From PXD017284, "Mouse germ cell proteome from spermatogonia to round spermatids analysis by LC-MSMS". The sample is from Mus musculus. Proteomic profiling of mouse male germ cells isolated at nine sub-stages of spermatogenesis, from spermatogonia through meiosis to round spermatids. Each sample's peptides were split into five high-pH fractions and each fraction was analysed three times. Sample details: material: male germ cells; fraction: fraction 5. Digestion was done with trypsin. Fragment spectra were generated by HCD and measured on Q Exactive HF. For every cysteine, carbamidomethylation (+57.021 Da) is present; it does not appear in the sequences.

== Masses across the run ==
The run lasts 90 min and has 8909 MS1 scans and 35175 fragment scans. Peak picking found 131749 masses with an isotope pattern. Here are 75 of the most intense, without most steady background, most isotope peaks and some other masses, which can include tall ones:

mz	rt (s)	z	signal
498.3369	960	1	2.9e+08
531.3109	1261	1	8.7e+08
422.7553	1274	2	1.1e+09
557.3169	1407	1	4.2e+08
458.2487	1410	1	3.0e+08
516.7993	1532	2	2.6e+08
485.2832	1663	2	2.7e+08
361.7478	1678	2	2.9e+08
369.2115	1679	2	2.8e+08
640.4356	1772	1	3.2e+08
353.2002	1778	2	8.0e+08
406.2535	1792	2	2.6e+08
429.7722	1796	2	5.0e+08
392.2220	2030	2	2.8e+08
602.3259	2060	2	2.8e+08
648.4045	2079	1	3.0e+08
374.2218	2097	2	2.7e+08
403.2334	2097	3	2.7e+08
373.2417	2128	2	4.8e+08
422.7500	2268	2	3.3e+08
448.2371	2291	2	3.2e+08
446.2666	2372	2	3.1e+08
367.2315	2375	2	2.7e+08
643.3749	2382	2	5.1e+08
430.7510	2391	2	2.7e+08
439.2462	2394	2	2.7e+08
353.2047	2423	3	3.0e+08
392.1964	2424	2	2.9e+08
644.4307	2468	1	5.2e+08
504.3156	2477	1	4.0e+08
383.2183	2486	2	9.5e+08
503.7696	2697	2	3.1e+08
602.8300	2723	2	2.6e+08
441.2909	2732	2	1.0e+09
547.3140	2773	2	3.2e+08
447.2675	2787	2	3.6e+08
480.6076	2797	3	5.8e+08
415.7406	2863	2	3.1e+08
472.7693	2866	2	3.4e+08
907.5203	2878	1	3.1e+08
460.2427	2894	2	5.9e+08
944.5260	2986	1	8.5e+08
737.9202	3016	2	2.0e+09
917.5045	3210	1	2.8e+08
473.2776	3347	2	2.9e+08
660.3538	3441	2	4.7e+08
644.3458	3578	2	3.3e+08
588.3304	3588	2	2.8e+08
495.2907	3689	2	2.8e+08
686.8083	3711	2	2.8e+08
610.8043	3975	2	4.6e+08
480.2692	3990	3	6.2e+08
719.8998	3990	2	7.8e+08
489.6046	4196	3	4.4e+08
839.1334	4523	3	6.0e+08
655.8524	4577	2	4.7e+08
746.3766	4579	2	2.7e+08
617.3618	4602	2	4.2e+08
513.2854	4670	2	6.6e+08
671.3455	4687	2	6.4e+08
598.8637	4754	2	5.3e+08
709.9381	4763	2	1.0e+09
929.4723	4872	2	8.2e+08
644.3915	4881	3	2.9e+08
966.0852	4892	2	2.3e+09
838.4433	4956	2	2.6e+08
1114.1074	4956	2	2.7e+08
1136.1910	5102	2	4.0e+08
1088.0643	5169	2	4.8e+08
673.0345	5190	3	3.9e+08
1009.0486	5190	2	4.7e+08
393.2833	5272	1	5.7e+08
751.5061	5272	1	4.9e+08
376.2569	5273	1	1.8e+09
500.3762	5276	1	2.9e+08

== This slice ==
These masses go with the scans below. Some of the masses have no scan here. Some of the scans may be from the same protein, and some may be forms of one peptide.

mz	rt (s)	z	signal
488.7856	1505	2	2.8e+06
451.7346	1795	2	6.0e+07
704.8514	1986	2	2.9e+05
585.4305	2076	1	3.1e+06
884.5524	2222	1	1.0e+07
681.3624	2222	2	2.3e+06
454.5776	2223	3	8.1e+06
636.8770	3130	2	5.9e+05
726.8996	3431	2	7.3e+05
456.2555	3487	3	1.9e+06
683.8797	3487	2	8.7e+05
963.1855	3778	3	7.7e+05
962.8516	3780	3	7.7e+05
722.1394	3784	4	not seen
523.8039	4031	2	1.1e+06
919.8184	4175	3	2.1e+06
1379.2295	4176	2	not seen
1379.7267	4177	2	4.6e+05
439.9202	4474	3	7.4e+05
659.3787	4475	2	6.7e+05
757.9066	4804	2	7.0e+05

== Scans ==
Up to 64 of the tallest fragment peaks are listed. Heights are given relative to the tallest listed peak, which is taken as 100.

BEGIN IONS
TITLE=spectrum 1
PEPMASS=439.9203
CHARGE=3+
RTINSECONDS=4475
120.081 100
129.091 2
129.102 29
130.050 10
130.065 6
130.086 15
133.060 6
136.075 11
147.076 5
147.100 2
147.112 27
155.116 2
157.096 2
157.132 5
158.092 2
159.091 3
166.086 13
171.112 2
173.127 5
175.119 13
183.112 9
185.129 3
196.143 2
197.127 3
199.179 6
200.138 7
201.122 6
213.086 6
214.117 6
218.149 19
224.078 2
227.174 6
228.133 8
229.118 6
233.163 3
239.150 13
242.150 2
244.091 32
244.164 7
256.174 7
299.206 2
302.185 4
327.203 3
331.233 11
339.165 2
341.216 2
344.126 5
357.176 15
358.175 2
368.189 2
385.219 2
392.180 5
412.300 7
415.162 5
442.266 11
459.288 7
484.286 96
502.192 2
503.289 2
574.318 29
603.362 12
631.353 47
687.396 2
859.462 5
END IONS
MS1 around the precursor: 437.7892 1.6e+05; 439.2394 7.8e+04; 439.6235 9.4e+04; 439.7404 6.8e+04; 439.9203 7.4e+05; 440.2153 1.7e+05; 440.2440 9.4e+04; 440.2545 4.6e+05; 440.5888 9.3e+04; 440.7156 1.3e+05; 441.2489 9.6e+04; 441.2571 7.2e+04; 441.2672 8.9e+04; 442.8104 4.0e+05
Marked peaks:
* 147.112 = y1 +K
* 218.149 = y2 +A
* 331.233 = y3 +L
* 459.288 = y4 +Q
* 574.318 = y5 +D
* 687.396 = y6 +L
* 256.174 = b2 +VR
* 484.286 = b4 +LD
* 631.353 = b5 +F
* 859.462 = b7 +LD
* 129.102 = y1-H2O
* 130.086 = y1-NH3
* 200.138 = y2-H2O
* 201.122 = y2-NH3
* 442.266 = y4-NH3
* 239.150 = b2-NH3
* 120.081 = b2-NH3^2+
* 603.362 = a5
* 157.132 = internal LA-CO
* 185.129 = internal LA
* 229.118 = internal LD
* 242.150 = internal QL
* 244.091 = internal DQ
* 357.176 = internal LDQ
* 385.219 = internal RLD
Proposed peptide: VRLDFLDQLAK 99%
Protein: Lysine-specific demethylase 5A (Kdm5a, Q3UXZ9)

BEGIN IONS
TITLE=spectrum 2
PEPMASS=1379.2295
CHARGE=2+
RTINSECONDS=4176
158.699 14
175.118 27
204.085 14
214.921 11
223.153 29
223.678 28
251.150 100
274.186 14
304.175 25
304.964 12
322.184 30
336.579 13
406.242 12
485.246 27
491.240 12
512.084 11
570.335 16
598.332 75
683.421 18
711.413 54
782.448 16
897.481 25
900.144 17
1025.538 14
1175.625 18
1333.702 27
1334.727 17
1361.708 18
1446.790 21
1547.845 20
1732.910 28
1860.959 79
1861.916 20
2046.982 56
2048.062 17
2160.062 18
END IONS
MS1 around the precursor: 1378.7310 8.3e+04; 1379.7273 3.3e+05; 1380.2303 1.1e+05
Marked peaks:
* 175.118 = y1 +R
* 274.186 = y2 +V
* 1175.625 = y11
* 1333.702 = y13 +GT
* 1446.790 = y14 +L
* 1547.845 = y15 +T
* 1732.910 = y17 +GQ
* 1860.959 = y18 +Q
* 251.150 = b2 +HL
* 322.184 = b3 +A
* 485.246 = b4 +Y
* 598.332 = b5 +L
* 711.413 = b6 +I
* 782.448 = b7 +A
* 897.481 = b8 +D
* 1025.538 = b9 +Q
* 570.335 = y5-H2O
* 683.421 = y6-H2O
* 304.175 = b3-H2O
* 223.153 = a2
Proposed peptide: HLAYLIADQGQTLGTGTTTNLSQVVR 99%
Protein: Small G protein signaling modulator 3 (Sgsm3, Q8VCZ6)

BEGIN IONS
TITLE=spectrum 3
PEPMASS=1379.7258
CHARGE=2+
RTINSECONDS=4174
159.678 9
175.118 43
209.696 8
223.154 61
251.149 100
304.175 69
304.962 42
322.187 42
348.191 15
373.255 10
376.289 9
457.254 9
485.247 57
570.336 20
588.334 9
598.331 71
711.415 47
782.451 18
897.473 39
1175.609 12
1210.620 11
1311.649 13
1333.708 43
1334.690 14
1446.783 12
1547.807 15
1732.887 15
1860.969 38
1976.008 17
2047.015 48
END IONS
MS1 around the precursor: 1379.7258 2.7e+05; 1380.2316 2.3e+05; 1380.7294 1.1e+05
Marked peaks:
* 175.118 = y1 +R
* 373.255 = y3 +VV
* 588.334 = y5 +SQ
* 1333.708 = y13
* 1446.783 = y14 +L
* 1547.807 = y15 +T
* 1732.887 = y17 +GQ
* 1860.969 = y18 +Q
* 1976.008 = y19 +D
* 2047.015 = y20 +A
* 251.149 = b2 +HL
* 322.187 = b3 +A
* 485.247 = b4 +Y
* 598.331 = b5 +L
* 711.415 = b6 +I
* 782.451 = b7 +A
* 897.473 = b8 +D
* 1210.620 = b11 +QGQ
* 1311.649 = b12 +T
* 570.336 = y5-H2O
* 304.175 = b3-H2O
* 223.154 = a2
* 457.254 = a4
* 348.191 = internal LAY
Proposed peptide: HLAYLIADQGQTLGTGTTTNLSQVVR selected as M+1 99%
Protein: Small G protein signaling modulator 3 (Sgsm3, Q8VCZ6)

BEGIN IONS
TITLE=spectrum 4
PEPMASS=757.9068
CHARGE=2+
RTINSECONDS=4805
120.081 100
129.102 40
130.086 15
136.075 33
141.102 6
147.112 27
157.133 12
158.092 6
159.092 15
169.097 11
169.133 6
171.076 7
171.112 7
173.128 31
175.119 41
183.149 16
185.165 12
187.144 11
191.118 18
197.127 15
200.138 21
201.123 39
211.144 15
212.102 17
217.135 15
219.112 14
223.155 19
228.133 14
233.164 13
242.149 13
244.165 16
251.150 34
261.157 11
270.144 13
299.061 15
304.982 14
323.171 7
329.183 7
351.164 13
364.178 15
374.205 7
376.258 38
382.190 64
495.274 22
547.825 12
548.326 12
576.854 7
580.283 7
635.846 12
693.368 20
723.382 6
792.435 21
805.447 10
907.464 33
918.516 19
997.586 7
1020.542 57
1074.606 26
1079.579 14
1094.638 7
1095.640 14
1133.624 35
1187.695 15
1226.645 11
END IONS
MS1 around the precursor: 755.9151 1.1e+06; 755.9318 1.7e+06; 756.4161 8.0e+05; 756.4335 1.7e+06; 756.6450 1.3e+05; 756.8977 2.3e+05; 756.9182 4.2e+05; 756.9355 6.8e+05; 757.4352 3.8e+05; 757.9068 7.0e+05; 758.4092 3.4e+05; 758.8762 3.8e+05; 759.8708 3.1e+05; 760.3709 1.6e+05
Marked peaks:
* 175.119 = y1 +R
* 580.283 = y6
* 693.368 = y7 +I
* 792.435 = y8 +V
* 907.464 = y9 +D
* 1020.542 = y10 +L
* 1133.624 = y11 +L
* 635.846 = y12^2+ +H
* 382.190 = b3 +MLH
* 495.274 = b4 +L
* 723.382 = b6 +LD
* 158.092 = y1-NH3
* 364.178 = b3-H2O
* 217.135 = a2
* 228.133 = internal IGG
* 120.081 = Imm-F
Proposed peptide: MLHLLDVIGGSFGR 99%
Protein: Cytoplasmic dynein 2 heavy chain 1 (Dync2h1, Q45VK7)

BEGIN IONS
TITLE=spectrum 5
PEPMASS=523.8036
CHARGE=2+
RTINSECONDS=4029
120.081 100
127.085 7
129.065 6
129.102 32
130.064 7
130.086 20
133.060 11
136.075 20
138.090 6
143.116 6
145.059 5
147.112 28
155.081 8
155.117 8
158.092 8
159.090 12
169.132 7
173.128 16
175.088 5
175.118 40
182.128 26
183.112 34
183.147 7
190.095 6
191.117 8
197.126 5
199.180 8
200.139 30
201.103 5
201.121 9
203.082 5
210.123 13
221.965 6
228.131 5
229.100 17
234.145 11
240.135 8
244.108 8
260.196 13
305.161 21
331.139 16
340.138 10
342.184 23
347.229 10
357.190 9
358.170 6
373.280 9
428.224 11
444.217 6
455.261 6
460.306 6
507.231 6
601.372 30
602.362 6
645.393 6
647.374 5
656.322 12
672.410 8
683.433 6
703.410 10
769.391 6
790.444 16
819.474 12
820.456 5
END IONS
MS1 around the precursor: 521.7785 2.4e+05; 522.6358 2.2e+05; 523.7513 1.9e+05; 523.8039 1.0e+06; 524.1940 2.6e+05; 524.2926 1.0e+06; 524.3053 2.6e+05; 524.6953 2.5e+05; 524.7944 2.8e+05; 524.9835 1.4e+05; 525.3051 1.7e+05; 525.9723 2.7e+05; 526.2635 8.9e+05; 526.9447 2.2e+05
Marked peaks:
* 147.112 = y1 +K
* 260.196 = y2 +L
* 373.280 = y3 +L
* 601.372 = y5 +PM
* 672.410 = y6 +A
* 819.474 = y7 +F
* 228.131 = b2 +QV
* 129.102 = y1-H2O
* 130.086 = y1-NH3
* 210.123 = b2-H2O
* 357.190 = b3-H2O
* 428.224 = b4-H2O
* 656.322 = b6-H2O
* 200.139 = a2
* 342.184 = internal PML
* 120.081 = Imm-F
Proposed peptide: QVFAPMLLK 99%
Protein: Cytoplasmic dynein 2 heavy chain 1 (Dync2h1, Q45VK7)

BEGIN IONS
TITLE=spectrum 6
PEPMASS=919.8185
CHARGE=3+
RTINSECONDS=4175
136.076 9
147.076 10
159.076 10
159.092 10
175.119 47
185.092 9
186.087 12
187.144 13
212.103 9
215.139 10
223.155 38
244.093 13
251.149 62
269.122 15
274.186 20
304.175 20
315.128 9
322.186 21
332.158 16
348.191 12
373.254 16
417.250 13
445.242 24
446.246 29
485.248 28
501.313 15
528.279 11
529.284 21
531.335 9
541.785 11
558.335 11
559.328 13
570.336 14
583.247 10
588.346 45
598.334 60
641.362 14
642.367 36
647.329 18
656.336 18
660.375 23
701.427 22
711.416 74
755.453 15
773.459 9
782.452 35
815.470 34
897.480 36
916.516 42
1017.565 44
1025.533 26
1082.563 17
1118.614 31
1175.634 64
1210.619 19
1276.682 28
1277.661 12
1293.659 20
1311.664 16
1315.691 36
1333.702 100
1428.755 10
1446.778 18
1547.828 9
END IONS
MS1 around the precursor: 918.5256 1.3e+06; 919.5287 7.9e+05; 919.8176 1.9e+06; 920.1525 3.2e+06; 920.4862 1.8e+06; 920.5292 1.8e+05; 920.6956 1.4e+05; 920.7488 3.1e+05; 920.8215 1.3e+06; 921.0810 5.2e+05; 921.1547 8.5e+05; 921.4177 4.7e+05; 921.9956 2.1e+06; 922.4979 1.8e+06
The same neutral mass as scan 2, in a different charge state and at about the same time. The peaks in common include that scan's b8, b9, y1, y2, y11, y13, y14 and y15.
Marked peaks:
* 175.119 = y1 +R
* 274.186 = y2 +V
* 373.254 = y3 +V
* 501.313 = y4 +Q
* 588.346 = y5 +S
* 701.427 = y6 +L
* 815.470 = y7 +N
* 916.516 = y8 +T
* 1017.565 = y9 +T
* 1118.614 = y10 +T
* 1175.634 = y11 +G
* 1276.682 = y12 +T
* 1333.702 = y13 +G
* 1446.778 = y14 +L
* 1547.828 = y15 +T
* 251.149 = b2 +HL
* 322.186 = b3 +A
* 485.248 = b4 +Y
* 598.334 = b5 +L
* 711.416 = b6 +I
* 782.452 = b7 +A
* 897.480 = b8 +D
* 1025.533 = b9 +Q
* 1082.563 = b10 +G
* 541.785 = b10^2+
* 1210.619 = b11 +Q
* 1311.664 = b12 +T
* 656.336 = b12^2+
* 570.336 = y5-H2O
* 1315.691 = y13-H2O
* 304.175 = b3-H2O
* 1293.659 = b12-H2O
* 647.329 = b12-H2O^2+
* 223.155 = a2
* 159.076 = internal GT
* 186.087 = internal QG
* 187.144 = internal TL-CO
* 215.139 = internal TL
* 244.093 = internal DQ
* 315.128 = internal ADQ
* 348.191 = internal LAY
* 136.076 = Imm-Y
Proposed peptide: HLAYLIADQGQTLGTGTTTNLSQVVR 99%
Protein: Small G protein signaling modulator 3 (Sgsm3, Q8VCZ6)

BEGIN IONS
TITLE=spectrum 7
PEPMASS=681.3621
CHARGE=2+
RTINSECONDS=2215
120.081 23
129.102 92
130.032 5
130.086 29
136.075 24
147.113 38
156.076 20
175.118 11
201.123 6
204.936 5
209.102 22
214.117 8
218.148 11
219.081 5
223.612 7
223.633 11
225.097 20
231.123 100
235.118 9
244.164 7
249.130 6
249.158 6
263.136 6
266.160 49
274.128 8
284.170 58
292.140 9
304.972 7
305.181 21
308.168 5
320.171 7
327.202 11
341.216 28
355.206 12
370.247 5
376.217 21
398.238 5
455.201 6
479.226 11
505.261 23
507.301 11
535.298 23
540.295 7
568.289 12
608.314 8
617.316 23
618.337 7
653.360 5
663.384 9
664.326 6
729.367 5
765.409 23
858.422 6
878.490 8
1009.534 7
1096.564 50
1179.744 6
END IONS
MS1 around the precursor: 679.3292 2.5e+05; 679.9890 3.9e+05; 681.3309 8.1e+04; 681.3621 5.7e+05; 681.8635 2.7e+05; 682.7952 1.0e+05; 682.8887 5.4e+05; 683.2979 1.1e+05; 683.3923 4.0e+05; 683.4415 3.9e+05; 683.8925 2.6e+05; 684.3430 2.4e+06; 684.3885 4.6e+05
Marked peaks:
* 147.113 = y1 +K
* 218.148 = y2 +A
* 305.181 = y3 +S
* 376.217 = y4 +A
* 505.261 = y5 +E
* 618.337 = y6 +I
* 765.409 = y7 +F
* 878.490 = y8 +L
* 1009.534 = y9 +M
* 1096.564 = y10 +S
* 617.316 = y11^2+ +H
* 266.160 = b2 +KH
* 608.314 = b11^2+
* 129.102 = y1-H2O
* 130.086 = y1-NH3
* 201.123 = y2-NH3
* 249.130 = b2-NH3
* 479.226 = internal SMLF
* 120.081 = Imm-F
Proposed peptide: KHSMLFIEASAK 99%
Protein: Ras-related protein Rab-18 (Rab18, P35293)

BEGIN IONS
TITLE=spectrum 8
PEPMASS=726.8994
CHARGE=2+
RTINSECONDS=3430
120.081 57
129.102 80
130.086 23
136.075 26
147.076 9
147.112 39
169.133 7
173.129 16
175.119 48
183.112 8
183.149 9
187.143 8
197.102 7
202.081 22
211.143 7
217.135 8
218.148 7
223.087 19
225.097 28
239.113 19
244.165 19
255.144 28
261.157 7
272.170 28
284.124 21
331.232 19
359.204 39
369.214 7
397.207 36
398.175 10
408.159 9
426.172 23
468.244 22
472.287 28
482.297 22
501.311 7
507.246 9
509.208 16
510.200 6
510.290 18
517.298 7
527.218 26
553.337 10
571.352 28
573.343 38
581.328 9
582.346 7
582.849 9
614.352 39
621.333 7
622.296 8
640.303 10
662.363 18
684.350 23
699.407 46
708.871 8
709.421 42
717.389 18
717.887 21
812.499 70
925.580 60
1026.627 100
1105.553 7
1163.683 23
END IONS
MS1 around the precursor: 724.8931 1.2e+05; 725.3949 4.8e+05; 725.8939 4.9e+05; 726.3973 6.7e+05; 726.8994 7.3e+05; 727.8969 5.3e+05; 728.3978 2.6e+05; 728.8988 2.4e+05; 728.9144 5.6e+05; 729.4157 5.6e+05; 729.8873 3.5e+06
Marked peaks:
* 175.119 = y1 +R
* 272.170 = y2 +P
* 359.204 = y3 +S
* 472.287 = y4 +L
* 571.352 = y5 +V
* 699.407 = y6 +Q
* 812.499 = y7 +L
* 925.580 = y8 +L
* 1026.627 = y9 +T
* 1163.683 = y10 +H
* 582.346 = y10^2+
* 202.081 = b2 +NS
* 426.172 = b4 +SH
* 527.218 = b5 +T
* 640.303 = b6 +L
* 255.144 = y2-NH3
* 573.343 = y10-H2O^2+
* 408.159 = b4-H2O
* 509.208 = b5-H2O
* 622.296 = b6-H2O
* 398.175 = a4
* 717.389 = parent-H2O^2+
* 717.887 = parent-NH3^2+
* 197.102 = internal SH-CO
* 225.097 = internal SH
* 239.113 = internal HT
* 582.849 = y10^2+ 13C
Proposed peptide: NSSHTLLQVLSPR selected as M+1 99%
Protein: Lysine-specific demethylase 5A (Kdm5a, Q3UXZ9)

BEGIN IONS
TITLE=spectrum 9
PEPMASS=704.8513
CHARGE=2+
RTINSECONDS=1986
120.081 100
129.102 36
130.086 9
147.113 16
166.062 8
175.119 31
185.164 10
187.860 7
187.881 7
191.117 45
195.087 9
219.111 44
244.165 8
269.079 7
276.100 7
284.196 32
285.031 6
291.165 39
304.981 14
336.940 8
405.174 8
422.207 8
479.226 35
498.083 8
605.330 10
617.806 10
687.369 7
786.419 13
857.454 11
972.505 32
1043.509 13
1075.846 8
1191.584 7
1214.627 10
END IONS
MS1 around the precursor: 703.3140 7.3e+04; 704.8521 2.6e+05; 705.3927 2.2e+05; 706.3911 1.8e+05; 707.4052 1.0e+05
Marked peaks:
* 147.113 = y1 +K
* 786.419 = y6
* 857.454 = y7 +A
* 972.505 = y8 +D
* 1043.509 = y9 +A
* 219.111 = b2 +FA
* 129.102 = y1-H2O
* 130.086 = y1-NH3
* 191.117 = a2
* 405.174 = internal AFAD
* 120.081 = Imm-F
Proposed peptide: FAFADAPNHYKK 99%
Protein: TBC1 domain family member 22A (Tbc1d22a, Q8R5A6)

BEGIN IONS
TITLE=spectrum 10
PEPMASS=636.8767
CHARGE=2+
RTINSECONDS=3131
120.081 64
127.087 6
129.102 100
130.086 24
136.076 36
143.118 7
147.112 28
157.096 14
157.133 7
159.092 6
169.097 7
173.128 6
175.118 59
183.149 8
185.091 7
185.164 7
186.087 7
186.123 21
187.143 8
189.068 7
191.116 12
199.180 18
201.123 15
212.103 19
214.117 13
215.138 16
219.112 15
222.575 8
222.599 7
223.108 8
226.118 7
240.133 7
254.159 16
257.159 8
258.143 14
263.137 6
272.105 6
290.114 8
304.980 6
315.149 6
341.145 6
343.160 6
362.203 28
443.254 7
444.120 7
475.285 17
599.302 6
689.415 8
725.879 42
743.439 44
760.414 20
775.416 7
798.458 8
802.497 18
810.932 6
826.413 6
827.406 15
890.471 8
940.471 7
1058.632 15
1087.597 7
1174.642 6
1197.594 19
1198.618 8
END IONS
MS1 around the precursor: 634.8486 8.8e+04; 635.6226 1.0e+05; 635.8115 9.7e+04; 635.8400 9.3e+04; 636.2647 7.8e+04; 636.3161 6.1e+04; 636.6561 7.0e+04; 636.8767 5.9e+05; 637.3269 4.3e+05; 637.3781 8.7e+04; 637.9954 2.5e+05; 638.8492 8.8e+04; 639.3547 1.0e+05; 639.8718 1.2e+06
Marked peaks:
* 147.112 = y1 +K
* 362.203 = y3 +SQ
* 475.285 = y4 +I
* 689.415 = y6 +TI
* 802.497 = y7 +I
* 798.458 = b7
* 129.102 = y1-H2O
* 130.086 = y1-NH3
* 257.159 = y2-H2O
* 258.143 = y2-NH3
* 226.118 = b2-NH3
* 341.145 = b3-NH3
Proposed peptide: KNDIITIISQK 99%
Protein: Small G protein signaling modulator 3 (Sgsm3, Q8VCZ6)

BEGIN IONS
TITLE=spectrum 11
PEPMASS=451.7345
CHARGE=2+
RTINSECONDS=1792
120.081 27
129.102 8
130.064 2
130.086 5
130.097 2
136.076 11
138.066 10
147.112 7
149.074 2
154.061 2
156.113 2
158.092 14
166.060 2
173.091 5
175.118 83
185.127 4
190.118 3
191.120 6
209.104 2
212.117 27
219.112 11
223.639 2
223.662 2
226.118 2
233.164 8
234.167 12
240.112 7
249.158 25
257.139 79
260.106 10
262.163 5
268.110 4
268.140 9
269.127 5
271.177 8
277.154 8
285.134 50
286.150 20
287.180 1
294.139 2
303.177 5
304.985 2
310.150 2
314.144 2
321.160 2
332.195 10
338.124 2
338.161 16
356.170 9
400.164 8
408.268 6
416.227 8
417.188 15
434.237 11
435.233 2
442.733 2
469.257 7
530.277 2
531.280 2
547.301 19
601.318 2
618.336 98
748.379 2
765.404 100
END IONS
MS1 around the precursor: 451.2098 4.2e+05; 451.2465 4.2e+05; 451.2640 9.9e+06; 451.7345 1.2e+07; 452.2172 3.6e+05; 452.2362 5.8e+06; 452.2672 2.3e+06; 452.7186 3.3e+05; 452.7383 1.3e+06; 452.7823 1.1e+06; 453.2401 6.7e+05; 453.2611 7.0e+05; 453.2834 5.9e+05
Marked peaks: nothing assigned
Proposed peptide: no confident match

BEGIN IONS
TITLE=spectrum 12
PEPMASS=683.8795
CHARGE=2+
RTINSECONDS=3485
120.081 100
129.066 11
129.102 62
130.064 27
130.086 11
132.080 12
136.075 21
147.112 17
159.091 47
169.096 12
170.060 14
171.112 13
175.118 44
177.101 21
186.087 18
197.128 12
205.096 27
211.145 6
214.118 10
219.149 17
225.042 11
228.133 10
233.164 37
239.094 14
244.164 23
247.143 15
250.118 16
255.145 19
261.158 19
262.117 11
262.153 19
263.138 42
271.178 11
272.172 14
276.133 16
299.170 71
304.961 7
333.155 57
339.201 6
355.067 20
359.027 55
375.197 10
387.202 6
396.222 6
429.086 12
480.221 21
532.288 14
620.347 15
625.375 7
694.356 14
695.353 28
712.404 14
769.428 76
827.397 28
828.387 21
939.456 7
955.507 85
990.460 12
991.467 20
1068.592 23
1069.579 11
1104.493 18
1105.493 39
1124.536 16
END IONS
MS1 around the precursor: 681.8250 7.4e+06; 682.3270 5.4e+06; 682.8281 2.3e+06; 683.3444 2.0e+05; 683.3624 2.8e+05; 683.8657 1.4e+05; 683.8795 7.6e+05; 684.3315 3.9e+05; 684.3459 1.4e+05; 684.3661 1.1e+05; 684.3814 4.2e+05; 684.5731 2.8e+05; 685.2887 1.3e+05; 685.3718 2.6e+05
Marked peaks:
* 175.118 = y1 +R
* 262.153 = y2 +S
* 625.375 = y5 +HLI
* 712.404 = y6 +S
* 769.428 = y7 +G
* 955.507 = y8 +W
* 1068.592 = y9 +L
* 171.112 = b2 +LG
* 299.170 = b3 +Q
* 271.178 = a3
* 159.091 = Imm-W
Proposed peptide: LGQLWGSHLISR 99%
Protein: Uncharacterized aarF domain-containing protein kinase 5 (Adck5, Q80V03)

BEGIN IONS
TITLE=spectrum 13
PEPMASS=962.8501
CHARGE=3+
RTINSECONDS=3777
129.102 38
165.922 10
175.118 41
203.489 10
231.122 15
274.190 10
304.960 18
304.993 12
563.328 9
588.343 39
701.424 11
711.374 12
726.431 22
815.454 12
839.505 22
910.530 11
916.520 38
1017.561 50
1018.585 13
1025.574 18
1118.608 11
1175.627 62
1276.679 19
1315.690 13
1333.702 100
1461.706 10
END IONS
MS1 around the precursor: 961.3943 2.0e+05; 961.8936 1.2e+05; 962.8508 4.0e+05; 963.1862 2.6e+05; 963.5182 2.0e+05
Marked peaks:
* 175.118 = y1 +R
* 274.190 = y2 +V
* 588.343 = y5 +SQV
* 701.424 = y6 +L
* 916.520 = y8 +TN
* 1017.561 = y9 +T
* 1118.608 = y10 +T
* 1175.627 = y11 +G
* 1276.679 = y12 +T
* 1333.702 = y13 +G
* 726.431 = b6
* 839.505 = b7 +I
* 1025.574 = b9 +AD
* 1315.690 = y13-H2O
* 711.374 = b13-H2O^2+
Proposed peptide: KHLAYLIADQGQTLGTGTTTNLSQVVR selected as M+1 99%
Protein: Small G protein signaling modulator 3 (Sgsm3, Q8VCZ6)

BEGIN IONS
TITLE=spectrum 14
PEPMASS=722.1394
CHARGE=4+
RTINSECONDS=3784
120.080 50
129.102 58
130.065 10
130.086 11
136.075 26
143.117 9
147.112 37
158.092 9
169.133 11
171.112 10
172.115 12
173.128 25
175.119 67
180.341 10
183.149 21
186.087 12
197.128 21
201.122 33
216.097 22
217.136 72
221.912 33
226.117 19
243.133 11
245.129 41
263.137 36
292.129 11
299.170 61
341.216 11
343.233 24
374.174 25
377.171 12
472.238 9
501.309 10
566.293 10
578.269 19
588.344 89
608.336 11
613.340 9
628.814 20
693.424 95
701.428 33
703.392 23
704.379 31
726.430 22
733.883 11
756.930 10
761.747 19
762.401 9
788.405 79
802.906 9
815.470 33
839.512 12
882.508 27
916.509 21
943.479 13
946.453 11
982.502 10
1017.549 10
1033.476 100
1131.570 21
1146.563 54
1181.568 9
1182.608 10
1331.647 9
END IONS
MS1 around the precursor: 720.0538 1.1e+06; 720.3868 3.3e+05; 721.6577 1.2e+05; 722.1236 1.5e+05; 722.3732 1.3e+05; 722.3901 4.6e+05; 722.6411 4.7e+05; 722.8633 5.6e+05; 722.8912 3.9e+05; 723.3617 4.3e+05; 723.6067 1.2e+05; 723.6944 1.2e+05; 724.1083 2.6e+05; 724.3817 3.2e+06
Against scan 2, the neutral mass is about 128.08 Da heavier. The peaks in common include scan 2's y1. Moved by the same mass: scan 2's b4 to 613.340 (b5 here), b5 to 726.430 (b6 here), b6 to 839.512 (b7 here).
Marked peaks:
* 175.119 = y1 +R
* 501.309 = y4 +QVV
* 588.344 = y5 +S
* 701.428 = y6 +L
* 815.470 = y7 +N
* 916.509 = y8 +T
* 1017.549 = y9 +T
* 613.340 = b5
* 726.430 = b6 +L
* 839.512 = b7 +I
* 158.092 = y1-NH3
* 216.097 = internal GTG
* 136.075 = Imm-Y
Proposed peptide: KHLAYLIADQGQTLGTGTTTNLSQVVR 90%
Protein: Small G protein signaling modulator 3 (Sgsm3, Q8VCZ6)

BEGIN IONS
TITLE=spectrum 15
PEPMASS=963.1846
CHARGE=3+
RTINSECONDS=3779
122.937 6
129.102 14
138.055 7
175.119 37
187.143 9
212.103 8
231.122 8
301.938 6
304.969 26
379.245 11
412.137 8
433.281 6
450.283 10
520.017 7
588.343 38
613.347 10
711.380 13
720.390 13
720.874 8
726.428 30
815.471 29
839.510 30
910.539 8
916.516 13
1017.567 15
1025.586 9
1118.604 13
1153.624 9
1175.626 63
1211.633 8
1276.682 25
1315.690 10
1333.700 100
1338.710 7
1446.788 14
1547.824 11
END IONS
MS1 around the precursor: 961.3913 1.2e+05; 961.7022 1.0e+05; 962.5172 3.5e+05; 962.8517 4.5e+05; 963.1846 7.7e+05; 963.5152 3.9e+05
Marked peaks:
* 175.119 = y1 +R
* 588.343 = y5
* 815.471 = y7 +NL
* 916.516 = y8 +T
* 1017.567 = y9 +T
* 1118.604 = y10 +T
* 1175.626 = y11 +G
* 1276.682 = y12 +T
* 1333.700 = y13 +G
* 1446.788 = y14 +L
* 1547.824 = y15 +T
* 379.245 = b3 +KHL
* 450.283 = b4 +A
* 613.347 = b5 +Y
* 726.428 = b6 +L
* 839.510 = b7 +I
* 910.539 = b8 +A
* 1025.586 = b9 +D
* 1153.624 = b10 +Q
* 1338.710 = b12 +GQ
* 720.390 = b13^2+ +T
* 1315.690 = y13-H2O
* 711.380 = b13-H2O^2+
Proposed peptide: KHLAYLIADQGQTLGTGTTTNLSQVVR selected as M+2 99%
Protein: Small G protein signaling modulator 3 (Sgsm3, Q8VCZ6)

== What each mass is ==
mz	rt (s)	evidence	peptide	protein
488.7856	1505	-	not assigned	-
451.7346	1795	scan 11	not assigned	-
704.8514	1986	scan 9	FAFADAPNHYKK	Tbc1d22a
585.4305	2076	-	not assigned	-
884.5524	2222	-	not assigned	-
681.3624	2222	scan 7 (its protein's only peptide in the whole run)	KHSMLFIEASAK	Rab18 (rests on one peptide)
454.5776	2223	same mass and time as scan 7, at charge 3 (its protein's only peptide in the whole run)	KHSMLFIEASAK	Rab18 (rests on one peptide)
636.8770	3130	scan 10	KNDIITIISQK	Sgsm3
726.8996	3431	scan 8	NSSHTLLQVLSPR selected as M+1	Kdm5a
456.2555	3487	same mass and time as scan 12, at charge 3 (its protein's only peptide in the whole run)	LGQLWGSHLISR	Adck5 (rests on one peptide)
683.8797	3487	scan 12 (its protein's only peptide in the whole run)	LGQLWGSHLISR	Adck5 (rests on one peptide)
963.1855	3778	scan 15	KHLAYLIADQGQTLGTGTTTNLSQVVR selected as M+2	Sgsm3
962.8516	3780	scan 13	KHLAYLIADQGQTLGTGTTTNLSQVVR selected as M+1	Sgsm3
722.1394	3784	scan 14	KHLAYLIADQGQTLGTGTTTNLSQVVR	Sgsm3
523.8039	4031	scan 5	QVFAPMLLK	Dync2h1
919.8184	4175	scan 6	HLAYLIADQGQTLGTGTTTNLSQVVR	Sgsm3
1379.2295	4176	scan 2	HLAYLIADQGQTLGTGTTTNLSQVVR	Sgsm3
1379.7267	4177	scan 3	HLAYLIADQGQTLGTGTTTNLSQVVR selected as M+1	Sgsm3
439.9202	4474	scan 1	VRLDFLDQLAK	Kdm5a
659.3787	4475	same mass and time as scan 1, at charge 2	VRLDFLDQLAK	Kdm5a
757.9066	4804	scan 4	MLHLLDVIGGSFGR	Dync2h1

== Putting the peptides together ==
- Scans 1 and 8: 2 peptides of Lysine-specific demethylase 5A (Kdm5a, Q3UXZ9). These scans cover residues 86-96 and 1065-1077 of its 1690 residues.
- Scans 2, 3, 6, 10, 13, 14 and 15: 3 peptides of Small G protein signaling modulator 3 (Sgsm3, Q8VCZ6). These scans cover residues 372-398 and 503-513 of its 750 residues.
- Scans 4 and 5: 2 peptides of Cytoplasmic dynein 2 heavy chain 1 (Dync2h1, Q45VK7). These scans cover residues 114-122 and 248-261 of its 4306 residues.